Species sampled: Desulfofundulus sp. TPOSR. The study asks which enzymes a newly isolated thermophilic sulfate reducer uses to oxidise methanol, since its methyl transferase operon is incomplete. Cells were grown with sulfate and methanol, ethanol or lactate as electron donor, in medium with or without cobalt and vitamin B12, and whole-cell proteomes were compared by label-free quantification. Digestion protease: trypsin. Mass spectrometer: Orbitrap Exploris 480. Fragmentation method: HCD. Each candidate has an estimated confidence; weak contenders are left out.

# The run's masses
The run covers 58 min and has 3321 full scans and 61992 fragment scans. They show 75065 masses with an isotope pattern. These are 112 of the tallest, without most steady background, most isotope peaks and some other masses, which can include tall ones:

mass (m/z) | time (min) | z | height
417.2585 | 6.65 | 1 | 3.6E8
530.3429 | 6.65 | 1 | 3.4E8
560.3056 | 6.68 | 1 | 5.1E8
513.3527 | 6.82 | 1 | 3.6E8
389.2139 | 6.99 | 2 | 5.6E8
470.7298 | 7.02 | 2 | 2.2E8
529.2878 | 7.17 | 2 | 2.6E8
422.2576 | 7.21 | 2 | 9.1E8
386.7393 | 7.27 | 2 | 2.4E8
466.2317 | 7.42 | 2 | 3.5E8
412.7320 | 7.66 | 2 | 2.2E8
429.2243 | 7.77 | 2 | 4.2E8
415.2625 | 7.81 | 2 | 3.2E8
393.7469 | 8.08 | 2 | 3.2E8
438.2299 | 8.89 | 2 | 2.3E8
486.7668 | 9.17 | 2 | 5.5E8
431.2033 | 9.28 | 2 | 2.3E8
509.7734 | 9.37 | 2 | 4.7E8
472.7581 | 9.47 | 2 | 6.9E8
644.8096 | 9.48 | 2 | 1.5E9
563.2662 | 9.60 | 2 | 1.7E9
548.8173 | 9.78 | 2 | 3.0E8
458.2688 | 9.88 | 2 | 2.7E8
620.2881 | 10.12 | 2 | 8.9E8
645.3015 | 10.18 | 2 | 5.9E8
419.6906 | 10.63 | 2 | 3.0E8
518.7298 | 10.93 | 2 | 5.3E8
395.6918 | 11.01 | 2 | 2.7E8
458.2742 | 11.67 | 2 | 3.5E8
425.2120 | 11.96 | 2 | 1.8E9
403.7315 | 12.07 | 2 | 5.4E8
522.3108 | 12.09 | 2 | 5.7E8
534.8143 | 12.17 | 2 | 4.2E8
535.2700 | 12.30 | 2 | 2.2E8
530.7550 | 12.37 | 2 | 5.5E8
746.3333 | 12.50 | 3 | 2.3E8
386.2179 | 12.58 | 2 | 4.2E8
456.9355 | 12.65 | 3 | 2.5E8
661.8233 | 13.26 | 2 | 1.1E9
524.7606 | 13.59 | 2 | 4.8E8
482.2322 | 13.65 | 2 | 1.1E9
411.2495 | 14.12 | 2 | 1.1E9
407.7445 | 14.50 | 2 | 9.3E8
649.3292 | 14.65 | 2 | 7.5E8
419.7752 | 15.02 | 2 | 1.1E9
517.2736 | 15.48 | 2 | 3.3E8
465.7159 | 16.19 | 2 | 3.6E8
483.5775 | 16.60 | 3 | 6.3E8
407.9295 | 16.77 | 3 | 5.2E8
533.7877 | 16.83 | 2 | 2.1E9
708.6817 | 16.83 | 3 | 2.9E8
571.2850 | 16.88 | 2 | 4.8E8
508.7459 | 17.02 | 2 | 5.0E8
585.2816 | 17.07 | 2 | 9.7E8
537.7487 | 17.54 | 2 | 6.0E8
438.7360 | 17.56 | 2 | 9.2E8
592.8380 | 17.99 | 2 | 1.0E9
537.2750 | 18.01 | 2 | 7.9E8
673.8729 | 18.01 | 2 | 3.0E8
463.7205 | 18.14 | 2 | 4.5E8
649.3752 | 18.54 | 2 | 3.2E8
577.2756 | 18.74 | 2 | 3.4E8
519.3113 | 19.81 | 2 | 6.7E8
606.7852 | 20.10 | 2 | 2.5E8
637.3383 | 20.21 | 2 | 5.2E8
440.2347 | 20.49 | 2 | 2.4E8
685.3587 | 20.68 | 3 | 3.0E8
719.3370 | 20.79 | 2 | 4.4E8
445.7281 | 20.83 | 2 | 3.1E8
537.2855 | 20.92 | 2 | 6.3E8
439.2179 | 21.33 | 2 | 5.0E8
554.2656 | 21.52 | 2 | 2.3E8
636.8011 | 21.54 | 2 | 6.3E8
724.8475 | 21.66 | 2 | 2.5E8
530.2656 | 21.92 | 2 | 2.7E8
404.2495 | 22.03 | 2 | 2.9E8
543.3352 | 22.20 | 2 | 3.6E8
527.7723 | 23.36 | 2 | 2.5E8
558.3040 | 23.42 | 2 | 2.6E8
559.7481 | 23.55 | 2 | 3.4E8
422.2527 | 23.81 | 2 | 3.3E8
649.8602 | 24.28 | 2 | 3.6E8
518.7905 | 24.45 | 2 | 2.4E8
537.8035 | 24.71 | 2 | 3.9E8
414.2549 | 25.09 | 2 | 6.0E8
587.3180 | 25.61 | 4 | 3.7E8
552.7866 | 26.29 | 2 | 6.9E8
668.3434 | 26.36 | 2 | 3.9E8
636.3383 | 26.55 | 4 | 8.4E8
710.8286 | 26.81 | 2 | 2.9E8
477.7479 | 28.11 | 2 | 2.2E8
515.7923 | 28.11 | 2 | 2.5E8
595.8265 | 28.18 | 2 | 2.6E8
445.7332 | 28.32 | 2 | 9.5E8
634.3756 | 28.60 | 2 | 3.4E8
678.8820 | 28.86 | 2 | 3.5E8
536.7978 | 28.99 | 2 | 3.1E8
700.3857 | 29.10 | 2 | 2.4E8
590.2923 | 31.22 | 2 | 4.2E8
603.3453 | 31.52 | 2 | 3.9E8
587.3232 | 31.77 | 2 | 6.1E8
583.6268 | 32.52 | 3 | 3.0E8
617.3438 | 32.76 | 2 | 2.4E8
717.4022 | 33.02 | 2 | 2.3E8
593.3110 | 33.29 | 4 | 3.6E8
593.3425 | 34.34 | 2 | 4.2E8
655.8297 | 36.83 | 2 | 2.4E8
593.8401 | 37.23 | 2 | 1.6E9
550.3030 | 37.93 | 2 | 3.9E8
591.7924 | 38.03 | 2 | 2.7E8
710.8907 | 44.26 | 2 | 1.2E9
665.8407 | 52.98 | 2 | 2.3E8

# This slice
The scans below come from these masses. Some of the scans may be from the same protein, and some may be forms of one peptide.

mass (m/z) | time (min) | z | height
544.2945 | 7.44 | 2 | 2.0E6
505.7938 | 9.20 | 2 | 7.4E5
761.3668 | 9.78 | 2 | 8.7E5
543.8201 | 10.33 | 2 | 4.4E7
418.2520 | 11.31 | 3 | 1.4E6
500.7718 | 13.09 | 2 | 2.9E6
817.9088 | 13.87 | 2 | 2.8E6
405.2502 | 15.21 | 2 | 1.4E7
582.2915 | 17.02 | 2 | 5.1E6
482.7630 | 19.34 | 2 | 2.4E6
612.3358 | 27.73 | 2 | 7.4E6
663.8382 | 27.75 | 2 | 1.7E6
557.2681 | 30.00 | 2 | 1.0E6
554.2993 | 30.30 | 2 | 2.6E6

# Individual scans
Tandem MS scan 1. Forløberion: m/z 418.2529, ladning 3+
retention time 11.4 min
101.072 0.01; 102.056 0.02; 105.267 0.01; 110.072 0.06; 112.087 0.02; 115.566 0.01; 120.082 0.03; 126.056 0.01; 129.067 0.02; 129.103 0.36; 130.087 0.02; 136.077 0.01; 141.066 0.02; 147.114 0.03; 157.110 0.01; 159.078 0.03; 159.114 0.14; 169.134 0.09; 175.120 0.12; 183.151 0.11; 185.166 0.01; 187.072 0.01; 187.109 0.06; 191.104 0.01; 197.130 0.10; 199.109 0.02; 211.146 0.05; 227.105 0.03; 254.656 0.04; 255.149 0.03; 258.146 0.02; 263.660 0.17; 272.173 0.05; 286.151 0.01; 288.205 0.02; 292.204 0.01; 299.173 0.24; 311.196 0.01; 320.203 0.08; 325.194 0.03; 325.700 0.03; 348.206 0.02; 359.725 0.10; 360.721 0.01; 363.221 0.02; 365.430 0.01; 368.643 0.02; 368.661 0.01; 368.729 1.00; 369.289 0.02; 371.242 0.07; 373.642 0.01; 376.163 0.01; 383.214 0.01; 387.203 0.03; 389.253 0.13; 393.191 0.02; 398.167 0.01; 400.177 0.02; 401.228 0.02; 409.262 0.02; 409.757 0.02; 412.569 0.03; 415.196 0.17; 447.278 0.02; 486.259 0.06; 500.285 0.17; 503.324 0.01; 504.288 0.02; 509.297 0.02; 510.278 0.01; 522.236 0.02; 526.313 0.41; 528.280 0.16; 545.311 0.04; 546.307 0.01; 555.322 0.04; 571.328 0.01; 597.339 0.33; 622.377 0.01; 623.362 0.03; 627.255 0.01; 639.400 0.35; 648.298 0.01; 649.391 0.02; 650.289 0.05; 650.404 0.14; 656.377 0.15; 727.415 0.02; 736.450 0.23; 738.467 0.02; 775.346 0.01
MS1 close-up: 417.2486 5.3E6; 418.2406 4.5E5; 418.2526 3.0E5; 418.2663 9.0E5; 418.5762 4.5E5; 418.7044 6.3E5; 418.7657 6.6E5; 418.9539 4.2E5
Annotated peaks:
175.120  y1
288.205  y2
389.253  y3
526.313  y4
263.660  y4++
639.400  y5
320.203  y5++
738.467  y6
159.078  b2
157.110  y1-H2O
371.242  y3-H2O
254.656  y4-H2O++
255.149  y4-NH3++
622.377  y5-NH3
311.196  y5-H2O++
141.066  b2-H2O
110.072  immonium H
112.087  immonium R-NH3
Ranked matches:
* TGARAGVLHTLR selected as M+1 | 99%
Source protein: Queuine tRNA-ribosyltransferase (tgt, A0A1M6H7G1, Desulfofundulus thermosubterraneus)

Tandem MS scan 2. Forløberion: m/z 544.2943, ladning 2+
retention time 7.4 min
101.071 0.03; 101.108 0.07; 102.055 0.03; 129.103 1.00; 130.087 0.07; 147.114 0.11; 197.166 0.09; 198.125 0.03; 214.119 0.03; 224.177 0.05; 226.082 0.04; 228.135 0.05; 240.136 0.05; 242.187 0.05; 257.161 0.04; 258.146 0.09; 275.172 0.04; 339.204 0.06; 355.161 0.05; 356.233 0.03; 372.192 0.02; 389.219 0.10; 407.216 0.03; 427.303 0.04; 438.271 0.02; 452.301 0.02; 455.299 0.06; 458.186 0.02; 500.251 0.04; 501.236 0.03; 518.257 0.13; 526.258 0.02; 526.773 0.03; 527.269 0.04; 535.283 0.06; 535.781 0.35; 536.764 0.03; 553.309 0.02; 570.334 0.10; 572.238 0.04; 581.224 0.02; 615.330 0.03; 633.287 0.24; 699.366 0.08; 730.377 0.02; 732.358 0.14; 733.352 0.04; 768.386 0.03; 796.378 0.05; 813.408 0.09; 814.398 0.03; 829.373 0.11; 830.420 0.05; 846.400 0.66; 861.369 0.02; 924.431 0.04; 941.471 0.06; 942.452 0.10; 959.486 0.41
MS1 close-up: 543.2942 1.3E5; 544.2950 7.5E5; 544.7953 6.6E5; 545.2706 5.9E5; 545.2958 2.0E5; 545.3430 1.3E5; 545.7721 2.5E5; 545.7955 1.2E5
Annotated peaks:
147.114  y1
275.172  y2
389.219  y3
518.257  y4
633.287  y5
732.358  y6
846.400  y7
959.486  y8
242.187  b2
356.233  b3
455.299  b4
570.334  b5
699.366  b6
813.408  b7
407.216  b7++
941.471  b8
129.103  y1-H2O
130.087  y1-NH3
257.161  y2-H2O
258.146  y2-NH3
372.192  y3-NH3
500.251  y4-H2O
501.236  y4-NH3
829.373  y7-NH3
942.452  y8-NH3
224.177  b2-H2O
339.204  b3-NH3
438.271  b4-NH3
553.309  b5-NH3
796.378  b7-NH3
924.431  b8-NH3
101.108  a1
427.303  a4
535.283  precursor-H2O++
535.781  precursor-NH3++
214.119  int(NV)
228.135  int(LN)
101.071  immonium Q
102.055  immonium E
Ranked matches:
* KLNVDENQK | 99%
Source protein: Thioredoxin (SAMN02745219_02295, A0A1M6IDZ2, Desulfofundulus thermosubterraneus)

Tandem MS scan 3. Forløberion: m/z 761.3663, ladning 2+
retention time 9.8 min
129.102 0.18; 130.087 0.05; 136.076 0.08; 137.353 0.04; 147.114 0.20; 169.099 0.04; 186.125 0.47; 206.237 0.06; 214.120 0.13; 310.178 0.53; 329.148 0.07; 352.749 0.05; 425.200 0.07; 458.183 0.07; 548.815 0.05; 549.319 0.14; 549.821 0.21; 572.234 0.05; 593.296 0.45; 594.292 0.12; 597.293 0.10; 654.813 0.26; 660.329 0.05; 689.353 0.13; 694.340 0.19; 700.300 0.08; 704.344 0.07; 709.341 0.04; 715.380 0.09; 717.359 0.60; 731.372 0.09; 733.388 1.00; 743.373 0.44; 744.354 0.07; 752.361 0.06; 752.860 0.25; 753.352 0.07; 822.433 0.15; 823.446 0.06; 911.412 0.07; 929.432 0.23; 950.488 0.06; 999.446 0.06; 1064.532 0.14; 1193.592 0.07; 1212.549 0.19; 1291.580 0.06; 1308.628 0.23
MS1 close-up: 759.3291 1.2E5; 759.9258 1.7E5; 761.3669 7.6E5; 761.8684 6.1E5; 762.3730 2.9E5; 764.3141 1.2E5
Annotated peaks:
147.114  y1
310.178  y2
425.200  y3
593.296  y5
694.340  y6
822.433  y7
950.488  y8
1064.532  y9
1193.592  y10
597.293  y10++
1308.628  y11
654.813  y11++
704.344  y12++
214.120  b2
329.148  b3
458.183  b4
572.234  b5
700.300  b6
929.432  b8
1212.549  b11
129.102  y1-H2O
130.087  y1-NH3
1291.580  y11-NH3
911.412  b8-H2O
186.125  a2
752.361  precursor-H2O++
752.860  precursor-NH3++
169.099  int(PA)
136.076  immonium Y
Ranked matches:
* NVDENQKTPADYK | 99%
Source protein: Thioredoxin (SAMN02745219_02295, A0A1M6IDZ2, Desulfofundulus thermosubterraneus)

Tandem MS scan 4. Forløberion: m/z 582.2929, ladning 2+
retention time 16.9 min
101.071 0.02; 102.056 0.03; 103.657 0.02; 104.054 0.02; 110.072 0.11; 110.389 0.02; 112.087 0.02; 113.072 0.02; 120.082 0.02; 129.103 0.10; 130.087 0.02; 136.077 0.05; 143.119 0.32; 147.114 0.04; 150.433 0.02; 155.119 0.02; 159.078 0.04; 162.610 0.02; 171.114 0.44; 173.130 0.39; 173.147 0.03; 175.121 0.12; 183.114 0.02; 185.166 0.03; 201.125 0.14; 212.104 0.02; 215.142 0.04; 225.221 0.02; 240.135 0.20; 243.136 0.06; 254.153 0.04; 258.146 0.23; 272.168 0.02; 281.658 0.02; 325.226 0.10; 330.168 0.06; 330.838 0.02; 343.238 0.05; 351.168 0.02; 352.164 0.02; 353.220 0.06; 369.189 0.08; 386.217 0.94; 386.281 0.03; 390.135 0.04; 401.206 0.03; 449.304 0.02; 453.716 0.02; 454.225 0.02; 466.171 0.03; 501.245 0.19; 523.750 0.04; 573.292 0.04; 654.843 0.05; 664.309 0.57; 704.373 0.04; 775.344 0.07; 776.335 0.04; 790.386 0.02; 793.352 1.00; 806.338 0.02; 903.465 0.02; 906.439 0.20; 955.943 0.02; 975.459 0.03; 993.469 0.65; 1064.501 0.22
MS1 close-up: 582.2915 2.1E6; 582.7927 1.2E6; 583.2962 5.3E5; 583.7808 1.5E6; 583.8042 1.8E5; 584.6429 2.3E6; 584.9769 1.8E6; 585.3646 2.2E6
Annotated peaks:
175.121  y1
386.217  y3
501.245  y4
664.309  y5
793.352  y6
906.439  y7
993.469  y8
1064.501  y9
171.114  b2
258.146  b3
369.189  y3-NH3
775.344  y6-H2O
975.459  y8-H2O
523.750  y9-H2O++
240.135  b3-H2O
353.220  b4-H2O
143.119  a2
573.292  precursor-H2O++
159.078  int(AS)
173.130  int(SI-CO)
183.114  int(SI-H2O)
201.125  int(SI)
212.104  int(PN)
215.142  int(IE-CO)
243.136  int(IE)
330.168  int(SIE)
401.206  int(ASIE)
102.056  immonium E
112.087  immonium R-NH3
136.077  immonium Y
Ranked matches:
* VASIEYDPNR | 99%
Source protein: Large ribosomal subunit protein uL2 (rplB, A0A1M6G831, Desulfofundulus thermosubterraneus)

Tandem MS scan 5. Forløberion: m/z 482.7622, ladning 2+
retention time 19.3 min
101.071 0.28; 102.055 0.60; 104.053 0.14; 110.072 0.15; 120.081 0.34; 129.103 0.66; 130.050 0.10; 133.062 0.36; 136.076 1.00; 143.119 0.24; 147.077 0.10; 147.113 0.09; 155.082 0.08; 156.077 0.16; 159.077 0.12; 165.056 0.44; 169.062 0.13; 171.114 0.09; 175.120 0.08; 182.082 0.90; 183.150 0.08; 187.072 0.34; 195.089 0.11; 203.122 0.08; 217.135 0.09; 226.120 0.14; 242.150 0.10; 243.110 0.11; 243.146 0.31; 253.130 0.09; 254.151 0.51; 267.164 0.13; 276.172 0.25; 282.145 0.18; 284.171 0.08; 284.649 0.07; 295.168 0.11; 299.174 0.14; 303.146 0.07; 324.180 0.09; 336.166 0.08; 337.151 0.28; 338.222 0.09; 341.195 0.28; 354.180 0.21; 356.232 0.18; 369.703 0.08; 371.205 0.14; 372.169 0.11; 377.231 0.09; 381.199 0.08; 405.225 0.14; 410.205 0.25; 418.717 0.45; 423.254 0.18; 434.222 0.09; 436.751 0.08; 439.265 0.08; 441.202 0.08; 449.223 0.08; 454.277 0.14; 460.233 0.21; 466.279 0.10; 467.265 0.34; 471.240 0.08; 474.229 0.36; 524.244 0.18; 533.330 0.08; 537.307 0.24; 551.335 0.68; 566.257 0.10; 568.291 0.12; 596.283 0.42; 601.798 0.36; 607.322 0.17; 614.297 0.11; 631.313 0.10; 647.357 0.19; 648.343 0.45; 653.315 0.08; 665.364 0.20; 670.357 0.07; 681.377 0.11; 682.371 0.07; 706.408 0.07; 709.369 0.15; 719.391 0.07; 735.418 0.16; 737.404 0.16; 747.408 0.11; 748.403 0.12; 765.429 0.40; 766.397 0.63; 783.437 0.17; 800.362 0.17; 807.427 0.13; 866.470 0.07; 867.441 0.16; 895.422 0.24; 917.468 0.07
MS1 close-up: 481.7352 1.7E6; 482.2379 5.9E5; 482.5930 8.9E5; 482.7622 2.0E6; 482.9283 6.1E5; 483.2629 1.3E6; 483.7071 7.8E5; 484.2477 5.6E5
Annotated peaks:
182.082  y1
295.168  y2
537.307  y4
665.364  y5
187.072  b2
670.357  b6
783.437  b7
648.343  y5-NH3
169.062  b2-H2O
282.145  b3-H2O
410.205  b4-H2O
524.244  b5-H2O
765.429  b7-H2O
102.055  a1
159.077  a2
299.174  int(GIQ)
356.232  int(NKL)
371.205  int(QNK)
101.071  immonium Q
136.076  immonium Y
Ranked matches:
* EGIQNKLY | 99%
Source protein: Stage IV sporulation protein A (SAMN02745219_02031, A0A1M6HIP2, Desulfofundulus thermosubterraneus)

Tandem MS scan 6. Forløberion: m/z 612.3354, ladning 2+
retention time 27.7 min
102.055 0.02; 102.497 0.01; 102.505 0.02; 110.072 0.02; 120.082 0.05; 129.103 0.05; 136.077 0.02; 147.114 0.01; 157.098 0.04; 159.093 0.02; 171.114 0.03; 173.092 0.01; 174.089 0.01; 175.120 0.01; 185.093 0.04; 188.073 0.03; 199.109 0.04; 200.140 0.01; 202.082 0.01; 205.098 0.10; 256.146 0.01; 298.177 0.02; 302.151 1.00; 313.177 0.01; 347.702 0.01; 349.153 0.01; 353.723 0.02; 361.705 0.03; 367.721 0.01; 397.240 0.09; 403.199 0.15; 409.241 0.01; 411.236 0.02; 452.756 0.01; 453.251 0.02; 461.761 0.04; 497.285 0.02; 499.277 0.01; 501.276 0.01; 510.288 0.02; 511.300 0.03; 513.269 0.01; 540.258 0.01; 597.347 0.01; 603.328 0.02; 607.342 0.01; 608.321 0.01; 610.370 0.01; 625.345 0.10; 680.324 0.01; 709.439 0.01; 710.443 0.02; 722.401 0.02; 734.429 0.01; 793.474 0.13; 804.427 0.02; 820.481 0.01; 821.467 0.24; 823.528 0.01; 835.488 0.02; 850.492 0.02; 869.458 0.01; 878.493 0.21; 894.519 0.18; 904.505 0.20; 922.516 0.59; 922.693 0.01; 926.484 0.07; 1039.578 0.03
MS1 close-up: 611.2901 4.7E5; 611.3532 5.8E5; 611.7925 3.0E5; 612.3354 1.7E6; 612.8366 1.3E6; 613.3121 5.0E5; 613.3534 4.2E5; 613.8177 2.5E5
Annotated peaks:
205.098  y1
302.151  y2
403.199  y3
869.458  y7
926.484  y8
1039.578  y9
185.093  b2
298.177  b3
511.300  b5
625.345  b6
313.177  b6++
722.401  b7
361.705  b7++
821.467  b8
411.236  b8++
922.516  b9
461.761  b9++
510.288  b10++
608.321  b6-NH3
904.505  b9-H2O
452.756  b9-H2O++
453.251  b9-NH3++
501.276  b10-H2O++
157.098  a2
597.347  a6
793.474  a8
894.519  a9
603.328  precursor-H2O++
171.114  int(IG)
199.109  int(TP)
159.093  immonium W
Ranked matches:
* SPIGRNPVTPW | 99%
Source protein: Large ribosomal subunit protein uL2 (rplB, A0A1M6G831, Desulfofundulus thermosubterraneus)

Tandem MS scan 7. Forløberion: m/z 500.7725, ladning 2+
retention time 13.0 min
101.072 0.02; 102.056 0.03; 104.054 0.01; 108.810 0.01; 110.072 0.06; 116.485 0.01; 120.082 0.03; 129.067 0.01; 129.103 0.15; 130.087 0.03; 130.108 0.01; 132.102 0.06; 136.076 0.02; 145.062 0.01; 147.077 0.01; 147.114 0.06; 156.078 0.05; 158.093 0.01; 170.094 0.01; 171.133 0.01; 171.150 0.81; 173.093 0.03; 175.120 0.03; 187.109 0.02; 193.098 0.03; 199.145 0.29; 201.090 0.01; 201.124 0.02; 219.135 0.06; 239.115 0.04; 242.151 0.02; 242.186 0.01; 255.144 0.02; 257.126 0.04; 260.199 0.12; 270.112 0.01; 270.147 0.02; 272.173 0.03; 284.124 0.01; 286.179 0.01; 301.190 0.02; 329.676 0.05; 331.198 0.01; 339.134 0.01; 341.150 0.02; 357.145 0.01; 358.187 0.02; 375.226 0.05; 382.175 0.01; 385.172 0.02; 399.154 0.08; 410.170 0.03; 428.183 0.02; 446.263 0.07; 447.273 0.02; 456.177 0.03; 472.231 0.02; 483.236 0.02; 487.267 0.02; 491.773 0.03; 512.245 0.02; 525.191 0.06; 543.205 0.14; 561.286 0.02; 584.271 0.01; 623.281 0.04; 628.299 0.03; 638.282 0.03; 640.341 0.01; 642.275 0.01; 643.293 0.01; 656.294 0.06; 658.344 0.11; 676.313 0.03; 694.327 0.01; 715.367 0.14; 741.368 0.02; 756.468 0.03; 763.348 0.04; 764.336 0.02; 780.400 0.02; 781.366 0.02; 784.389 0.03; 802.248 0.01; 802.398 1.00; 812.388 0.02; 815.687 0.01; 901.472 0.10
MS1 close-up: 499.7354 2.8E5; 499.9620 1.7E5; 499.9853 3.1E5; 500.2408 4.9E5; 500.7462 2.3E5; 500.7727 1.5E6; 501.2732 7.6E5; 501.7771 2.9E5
Annotated peaks:
147.114  y1
260.199  y2
375.226  y3
446.263  y4
561.286  y5
658.344  y6
329.676  y6++
715.367  y7
358.187  y7++
802.398  y8
901.472  y9
199.145  b2
286.179  b3
129.103  y1-H2O
130.087  y1-NH3
242.186  y2-H2O
784.389  y8-H2O
171.150  a2
145.062  int(SG)
187.109  int(VS)
270.112  int(GPD)
284.124  int(PDA)
341.150  int(GPDA)
357.145  int(SGPD)
399.154  int(PDAD)
130.108  y1-H2O isotope
Ranked matches:
* VVSGPDADIK | 99%
Source protein: Large ribosomal subunit protein uL2 (rplB, A0A1M6G831, Desulfofundulus thermosubterraneus)

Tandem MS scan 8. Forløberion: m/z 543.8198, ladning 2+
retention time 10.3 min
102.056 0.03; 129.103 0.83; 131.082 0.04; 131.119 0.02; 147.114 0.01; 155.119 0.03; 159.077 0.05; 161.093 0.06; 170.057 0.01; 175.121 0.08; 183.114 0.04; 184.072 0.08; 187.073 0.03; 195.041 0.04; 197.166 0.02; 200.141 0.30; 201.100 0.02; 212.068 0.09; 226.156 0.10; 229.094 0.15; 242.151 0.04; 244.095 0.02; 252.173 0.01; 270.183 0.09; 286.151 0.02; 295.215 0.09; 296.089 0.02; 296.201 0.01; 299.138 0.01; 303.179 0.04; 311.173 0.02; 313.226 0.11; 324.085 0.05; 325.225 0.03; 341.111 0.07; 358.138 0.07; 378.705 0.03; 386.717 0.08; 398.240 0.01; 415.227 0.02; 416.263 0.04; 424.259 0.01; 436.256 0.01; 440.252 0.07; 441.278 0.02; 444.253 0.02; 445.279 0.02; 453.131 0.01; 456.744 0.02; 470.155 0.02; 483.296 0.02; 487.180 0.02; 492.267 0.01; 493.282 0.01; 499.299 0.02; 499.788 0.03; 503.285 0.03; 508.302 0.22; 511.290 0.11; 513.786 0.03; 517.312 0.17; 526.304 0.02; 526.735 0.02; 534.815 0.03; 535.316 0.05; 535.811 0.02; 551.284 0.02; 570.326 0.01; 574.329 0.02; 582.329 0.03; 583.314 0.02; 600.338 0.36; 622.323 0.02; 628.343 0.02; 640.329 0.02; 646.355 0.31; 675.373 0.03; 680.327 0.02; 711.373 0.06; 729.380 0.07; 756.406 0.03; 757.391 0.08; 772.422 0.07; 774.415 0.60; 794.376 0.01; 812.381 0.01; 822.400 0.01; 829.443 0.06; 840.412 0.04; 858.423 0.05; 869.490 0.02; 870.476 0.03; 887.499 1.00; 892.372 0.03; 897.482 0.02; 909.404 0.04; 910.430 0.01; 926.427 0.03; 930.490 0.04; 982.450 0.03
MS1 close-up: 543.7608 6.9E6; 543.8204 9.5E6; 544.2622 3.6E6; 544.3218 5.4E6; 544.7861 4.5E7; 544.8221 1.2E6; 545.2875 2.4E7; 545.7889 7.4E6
Annotated peaks:
175.121  y1
303.179  y2
416.263  y3
517.312  y4
646.355  y5
774.415  y6
887.499  y7
444.253  y7++
508.302  y8++
200.141  b2
313.226  b3
441.278  b4
570.326  b5
286.151  y2-NH3
499.299  y4-H2O
628.343  y5-H2O
756.406  y6-H2O
757.391  y6-NH3
378.705  y6-H2O++
869.490  y7-H2O
870.476  y7-NH3
499.788  y8-NH3++
183.114  b2-NH3
295.215  b3-H2O
296.201  b3-NH3
424.259  b4-NH3
534.815  precursor-H2O++
242.151  int(LQ)
102.056  immonium E
Ranked matches:
* AKLQETIQR | 99%
Source protein: Stage IV sporulation protein A (SAMN02745219_02031, A0A1M6HIP2, Desulfofundulus thermosubterraneus)

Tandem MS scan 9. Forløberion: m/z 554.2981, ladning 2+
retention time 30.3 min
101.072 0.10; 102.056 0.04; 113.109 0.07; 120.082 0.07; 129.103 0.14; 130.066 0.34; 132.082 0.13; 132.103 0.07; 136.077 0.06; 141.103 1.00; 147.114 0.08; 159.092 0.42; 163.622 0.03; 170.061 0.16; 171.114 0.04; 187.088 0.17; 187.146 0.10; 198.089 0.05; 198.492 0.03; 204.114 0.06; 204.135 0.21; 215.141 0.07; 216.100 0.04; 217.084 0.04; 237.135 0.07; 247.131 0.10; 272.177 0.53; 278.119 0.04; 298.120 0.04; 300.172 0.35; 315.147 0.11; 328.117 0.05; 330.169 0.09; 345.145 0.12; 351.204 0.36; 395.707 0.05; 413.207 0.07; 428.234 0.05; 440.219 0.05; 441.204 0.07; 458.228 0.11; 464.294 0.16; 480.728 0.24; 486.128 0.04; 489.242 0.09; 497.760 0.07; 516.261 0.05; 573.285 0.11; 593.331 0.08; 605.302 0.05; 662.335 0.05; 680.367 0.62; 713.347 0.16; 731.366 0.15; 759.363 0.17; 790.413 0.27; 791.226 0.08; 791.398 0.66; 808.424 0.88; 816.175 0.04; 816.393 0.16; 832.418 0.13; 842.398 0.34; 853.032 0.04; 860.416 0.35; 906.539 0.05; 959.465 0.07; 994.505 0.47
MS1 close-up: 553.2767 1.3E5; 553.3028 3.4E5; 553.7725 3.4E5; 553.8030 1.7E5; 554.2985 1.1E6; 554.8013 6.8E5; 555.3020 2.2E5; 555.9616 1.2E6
Annotated peaks:
147.114  y1
204.135  y2
351.204  y3
464.294  y4
593.331  y5
680.367  y6
808.424  y7
994.505  y8
497.760  y8++
300.172  b2
428.234  b3
129.103  y1-H2O
790.413  y7-H2O
791.398  y7-NH3
395.707  y7-H2O++
489.242  y8-NH3++
272.177  a2
198.089  int(QS-H2O)
216.100  int(QS)
217.084  int(SE)
315.147  int(WQ)
330.169  int(SEI)
345.145  int(QSE)
458.228  int(QSEI)
101.072  immonium Q
102.056  immonium E
120.082  immonium F
159.092  immonium W
Ranked matches:
* IWQSEIFGK | 99%
Source protein: Stage IV sporulation protein A (SAMN02745219_02031, A0A1M6HIP2, Desulfofundulus thermosubterraneus)

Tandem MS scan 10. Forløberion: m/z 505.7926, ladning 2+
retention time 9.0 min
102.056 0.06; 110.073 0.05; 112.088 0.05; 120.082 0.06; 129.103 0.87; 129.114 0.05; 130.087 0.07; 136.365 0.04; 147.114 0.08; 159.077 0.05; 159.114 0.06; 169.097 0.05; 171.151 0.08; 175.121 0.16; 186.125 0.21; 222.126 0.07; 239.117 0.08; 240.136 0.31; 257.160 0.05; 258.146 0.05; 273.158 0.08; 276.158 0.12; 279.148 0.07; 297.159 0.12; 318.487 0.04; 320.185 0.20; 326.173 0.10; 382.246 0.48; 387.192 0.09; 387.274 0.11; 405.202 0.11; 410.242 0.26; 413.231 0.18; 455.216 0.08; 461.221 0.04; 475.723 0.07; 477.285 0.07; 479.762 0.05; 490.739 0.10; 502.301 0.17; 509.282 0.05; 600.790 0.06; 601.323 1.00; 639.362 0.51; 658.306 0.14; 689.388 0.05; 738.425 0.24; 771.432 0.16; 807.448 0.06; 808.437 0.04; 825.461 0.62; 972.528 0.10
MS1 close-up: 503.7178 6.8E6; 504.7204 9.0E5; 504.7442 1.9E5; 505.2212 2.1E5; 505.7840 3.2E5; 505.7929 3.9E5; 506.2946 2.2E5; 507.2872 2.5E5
Annotated peaks:
175.121  y1
387.274  y3
502.301  y4
639.362  y5
320.185  y5++
738.425  y6
825.461  y7
413.231  y7++
477.285  y8++
186.125  b2
273.158  b3
509.282  b5
257.160  y2-NH3
807.448  y7-H2O
808.437  y7-NH3
169.097  b2-NH3
110.073  immonium H
112.088  immonium R-NH3
129.114  immonium R
Ranked matches:
* GKSVHDLVR | 99%
Source protein: Stage IV sporulation protein A (SAMN02745219_02031, A0A1M6HIP2, Desulfofundulus thermosubterraneus)

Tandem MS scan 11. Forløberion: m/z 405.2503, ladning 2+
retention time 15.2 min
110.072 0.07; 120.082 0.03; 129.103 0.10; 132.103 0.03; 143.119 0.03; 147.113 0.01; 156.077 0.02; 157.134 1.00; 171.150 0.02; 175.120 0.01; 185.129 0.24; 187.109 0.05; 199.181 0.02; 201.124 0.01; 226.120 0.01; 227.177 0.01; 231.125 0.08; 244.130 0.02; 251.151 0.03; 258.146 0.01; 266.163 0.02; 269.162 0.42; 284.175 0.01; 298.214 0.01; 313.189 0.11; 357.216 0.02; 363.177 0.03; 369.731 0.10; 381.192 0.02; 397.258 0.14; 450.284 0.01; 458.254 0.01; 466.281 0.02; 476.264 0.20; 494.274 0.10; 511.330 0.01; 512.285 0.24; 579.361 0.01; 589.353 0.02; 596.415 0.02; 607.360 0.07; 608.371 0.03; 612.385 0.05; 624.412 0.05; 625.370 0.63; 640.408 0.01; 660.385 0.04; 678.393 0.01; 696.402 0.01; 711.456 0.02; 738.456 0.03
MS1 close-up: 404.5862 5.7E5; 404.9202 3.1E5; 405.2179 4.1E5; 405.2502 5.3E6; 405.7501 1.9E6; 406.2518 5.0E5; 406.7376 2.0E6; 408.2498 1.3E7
Annotated peaks:
132.103  y1
269.162  y2
397.258  y3
512.285  y4
625.370  y5
313.189  y5++
738.456  y6
369.731  y6++
185.129  b2
298.214  b3
678.393  b6
251.151  y2-H2O
494.274  y4-H2O
607.360  y5-H2O
660.385  b6-H2O
157.134  a2
199.181  int(IL-CO)
227.177  int(IL)
244.130  int(DK)
266.163  int(KH)
357.216  int(LDK)
381.192  int(DKH)
110.072  immonium H
Ranked matches:
* AILDKHL | 99%
Source protein: Thioredoxin (SAMN02745219_02295, A0A1M6IDZ2, Desulfofundulus thermosubterraneus)

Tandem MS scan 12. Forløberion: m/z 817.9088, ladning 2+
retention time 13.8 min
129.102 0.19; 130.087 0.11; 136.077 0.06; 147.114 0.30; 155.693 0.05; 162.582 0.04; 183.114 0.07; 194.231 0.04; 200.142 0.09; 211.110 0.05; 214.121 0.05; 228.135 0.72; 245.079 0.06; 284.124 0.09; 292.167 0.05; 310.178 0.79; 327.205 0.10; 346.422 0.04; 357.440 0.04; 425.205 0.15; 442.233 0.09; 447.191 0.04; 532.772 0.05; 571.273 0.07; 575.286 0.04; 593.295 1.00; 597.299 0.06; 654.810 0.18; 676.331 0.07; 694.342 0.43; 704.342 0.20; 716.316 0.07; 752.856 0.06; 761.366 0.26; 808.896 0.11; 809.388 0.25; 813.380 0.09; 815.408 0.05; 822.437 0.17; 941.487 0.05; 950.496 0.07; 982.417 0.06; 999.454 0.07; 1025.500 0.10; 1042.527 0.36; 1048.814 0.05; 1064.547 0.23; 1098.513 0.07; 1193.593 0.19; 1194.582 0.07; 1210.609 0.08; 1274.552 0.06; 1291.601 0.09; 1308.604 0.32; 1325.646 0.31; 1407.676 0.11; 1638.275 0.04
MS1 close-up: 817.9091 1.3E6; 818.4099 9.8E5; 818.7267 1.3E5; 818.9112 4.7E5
Compared with scan 3, the neutral mass is about 113.09 Da heavier. Shared peaks include scan 3's y7, y8, y9, y10, y10++, y11, y11++ and y12++. Moved by the same mass: scan 3's b2 to 327.205 (b3 here), b3 to 442.233 (b4 here), b4 to 571.273 (b5 here), b6 to 813.380 (b7 here), b8 to 1042.527 (b9 here).
Annotated peaks:
147.114  y1
310.178  y2
425.205  y3
593.295  y5
694.342  y6
822.437  y7
950.496  y8
1064.547  y9
532.772  y9++
1193.593  y10
597.299  y10++
1308.604  y11
654.810  y11++
1407.676  y12
704.342  y12++
761.366  y13++
228.135  b2
327.205  b3
442.233  b4
571.273  b5
813.380  b7
941.487  b8
1042.527  b9
1210.609  b11
1325.646  b12
129.102  y1-H2O
130.087  y1-NH3
292.167  y2-H2O
575.286  y5-H2O
676.331  y6-H2O
1291.601  y11-NH3
752.856  y13-NH3++
211.110  b2-NH3
1025.500  b9-NH3
200.142  a2
808.896  precursor-H2O++
809.388  precursor-NH3++
214.121  int(NV)
245.079  int(DE)
284.124  int(PAD)
447.191  int(PADY)
136.077  immonium Y
Ranked matches:
* LNVDENQKTPADYK | 99%
Source protein: Thioredoxin (SAMN02745219_02295, A0A1M6IDZ2, Desulfofundulus thermosubterraneus)

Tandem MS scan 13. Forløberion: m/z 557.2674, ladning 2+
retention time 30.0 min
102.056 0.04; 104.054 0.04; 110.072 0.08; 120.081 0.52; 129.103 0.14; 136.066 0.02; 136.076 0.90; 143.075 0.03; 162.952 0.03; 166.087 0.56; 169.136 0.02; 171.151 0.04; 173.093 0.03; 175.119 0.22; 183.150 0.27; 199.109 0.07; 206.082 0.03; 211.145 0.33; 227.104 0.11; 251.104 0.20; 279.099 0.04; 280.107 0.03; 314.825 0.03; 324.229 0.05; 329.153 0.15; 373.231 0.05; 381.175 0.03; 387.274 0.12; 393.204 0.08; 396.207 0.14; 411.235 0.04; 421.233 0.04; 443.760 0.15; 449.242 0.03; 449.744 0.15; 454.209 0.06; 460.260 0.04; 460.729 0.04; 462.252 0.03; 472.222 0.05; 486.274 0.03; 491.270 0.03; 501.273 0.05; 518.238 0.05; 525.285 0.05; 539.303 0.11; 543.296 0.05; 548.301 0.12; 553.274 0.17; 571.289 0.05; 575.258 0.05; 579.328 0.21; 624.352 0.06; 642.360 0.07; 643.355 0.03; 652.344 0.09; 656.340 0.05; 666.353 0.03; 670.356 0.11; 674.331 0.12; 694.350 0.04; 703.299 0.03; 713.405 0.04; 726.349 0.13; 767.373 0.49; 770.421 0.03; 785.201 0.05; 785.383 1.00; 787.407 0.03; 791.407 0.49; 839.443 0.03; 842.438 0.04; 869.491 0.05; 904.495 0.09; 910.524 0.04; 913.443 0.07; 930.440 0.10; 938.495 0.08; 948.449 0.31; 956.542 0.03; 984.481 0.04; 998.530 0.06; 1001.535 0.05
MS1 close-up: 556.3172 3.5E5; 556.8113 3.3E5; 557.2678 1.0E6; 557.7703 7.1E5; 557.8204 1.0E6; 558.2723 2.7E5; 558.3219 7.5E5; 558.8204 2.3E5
Annotated peaks:
166.087  y1
329.153  y2
913.443  y7
984.481  y8
472.222  b4
571.289  b5
670.356  b6
785.383  b7
948.449  b8
454.209  b4-H2O
553.274  b5-H2O
652.344  b6-H2O
767.373  b7-H2O
930.440  b8-H2O
102.056  a1
173.093  a2
543.296  a5
642.360  a6
251.104  int(DY-CO)
279.099  int(DY)
120.081  immonium F
136.076  immonium Y
Ranked matches:
* EADRVVDYF | 99%
Source protein: Methyl-accepting chemotaxis protein (MCP) signalling domain-containing protein (SAMN02745219_00169, A0A1M6AJB6, Desulfofundulus thermosubterraneus)

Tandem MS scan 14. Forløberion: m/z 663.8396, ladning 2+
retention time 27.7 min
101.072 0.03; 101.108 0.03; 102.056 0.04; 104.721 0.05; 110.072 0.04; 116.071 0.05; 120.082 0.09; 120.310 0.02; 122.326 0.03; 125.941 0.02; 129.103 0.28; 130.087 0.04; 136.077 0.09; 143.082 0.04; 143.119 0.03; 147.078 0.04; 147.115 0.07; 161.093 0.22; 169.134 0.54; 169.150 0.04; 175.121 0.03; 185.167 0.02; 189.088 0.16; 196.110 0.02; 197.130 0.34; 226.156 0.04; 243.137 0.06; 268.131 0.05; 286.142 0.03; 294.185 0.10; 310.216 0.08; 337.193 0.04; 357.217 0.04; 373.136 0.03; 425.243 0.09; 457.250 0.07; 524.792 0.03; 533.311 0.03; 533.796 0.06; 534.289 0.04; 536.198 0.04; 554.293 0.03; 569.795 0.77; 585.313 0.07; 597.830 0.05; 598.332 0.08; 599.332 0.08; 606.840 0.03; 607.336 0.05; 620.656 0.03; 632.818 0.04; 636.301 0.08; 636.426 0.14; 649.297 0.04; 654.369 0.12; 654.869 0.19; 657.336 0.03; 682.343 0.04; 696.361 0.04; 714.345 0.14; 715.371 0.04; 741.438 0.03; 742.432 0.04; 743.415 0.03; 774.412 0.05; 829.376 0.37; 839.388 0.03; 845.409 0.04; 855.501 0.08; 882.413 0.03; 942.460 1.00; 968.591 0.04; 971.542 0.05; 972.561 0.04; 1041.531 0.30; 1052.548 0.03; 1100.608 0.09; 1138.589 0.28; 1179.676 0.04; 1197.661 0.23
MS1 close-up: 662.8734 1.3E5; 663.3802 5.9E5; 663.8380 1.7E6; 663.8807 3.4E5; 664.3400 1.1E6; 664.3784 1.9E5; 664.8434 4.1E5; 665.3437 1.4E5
Annotated peaks:
147.115  y1
294.185  y2
457.250  y3
585.313  y4
714.345  y5
829.376  y6
942.460  y7
1041.531  y8
1138.589  y9
569.795  y9++
189.088  b2
286.142  b3
129.103  y1-H2O
130.087  y1-NH3
268.131  b3-H2O
161.093  a2
169.134  int(PV-CO)
197.130  int(PV)
310.216  int(PVL)
373.136  int(DEQ)
425.243  int(PVLD)
682.343  int(PVLDEQ)
101.072  immonium Q
101.108  immonium K
102.056  immonium E
120.082  immonium F
136.077  immonium Y
Ranked matches:
* TSPVLDEQYFK | 99%
Source protein: Methyl-accepting chemotaxis protein (MCP) signalling domain-containing protein (SAMN02745219_00169, A0A1M6AJB6, Desulfofundulus thermosubterraneus)

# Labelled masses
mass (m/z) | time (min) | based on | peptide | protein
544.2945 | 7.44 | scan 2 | KLNVDENQK | Thioredoxin (A0A1M6IDZ2)
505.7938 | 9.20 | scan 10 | GKSVHDLVR | Stage IV sporulation protein A (A0A1M6HIP2)
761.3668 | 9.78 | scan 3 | NVDENQKTPADYK | Thioredoxin (A0A1M6IDZ2)
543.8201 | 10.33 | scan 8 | AKLQETIQR | Stage IV sporulation protein A (A0A1M6HIP2)
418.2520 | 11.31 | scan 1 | TGARAGVLHTLR selected as M+1 | tgt
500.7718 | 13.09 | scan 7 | VVSGPDADIK | rplB
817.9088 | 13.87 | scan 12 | LNVDENQKTPADYK | Thioredoxin (A0A1M6IDZ2)
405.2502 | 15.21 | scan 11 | AILDKHL | Thioredoxin (A0A1M6IDZ2)
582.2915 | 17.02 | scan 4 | VASIEYDPNR | rplB
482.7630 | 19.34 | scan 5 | EGIQNKLY | Stage IV sporulation protein A (A0A1M6HIP2)
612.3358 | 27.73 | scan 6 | SPIGRNPVTPW | rplB
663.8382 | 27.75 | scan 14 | TSPVLDEQYFK | Methyl-accepting chemotaxis protein (MCP) signalling domain-containing protein (A0A1M6AJB6)
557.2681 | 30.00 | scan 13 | EADRVVDYF | Methyl-accepting chemotaxis protein (MCP) signalling domain-containing protein (A0A1M6AJB6)
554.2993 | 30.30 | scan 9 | IWQSEIFGK | Stage IV sporulation protein A (A0A1M6HIP2)

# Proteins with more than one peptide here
- Scans 2, 3, 11 and 12: 4 peptides of Thioredoxin (SAMN02745219_02295, A0A1M6IDZ2, Desulfofundulus thermosubterraneus). These scans cover residues 78-92 and 122-128 of its 128 residues.
- Scans 4, 6 and 7: 3 peptides of Large ribosomal subunit protein uL2 (rplB, A0A1M6G831, Desulfofundulus thermosubterraneus). These scans cover residues 78-87, 116-125 and 239-249 of its 274 residues.
- Scans 5, 8, 9 and 10: 4 peptides of Stage IV sporulation protein A (SAMN02745219_02031, A0A1M6HIP2, Desulfofundulus thermosubterraneus). These scans cover residues 439-462 and 470-478 of its 492 residues.
- Scans 13 and 14: 2 peptides of Methyl-accepting chemotaxis protein (MCP) signalling domain-containing protein (SAMN02745219_00169, A0A1M6AJB6, Desulfofundulus thermosubterraneus). These scans cover residues 38-46 and 81-91 of its 251 residues.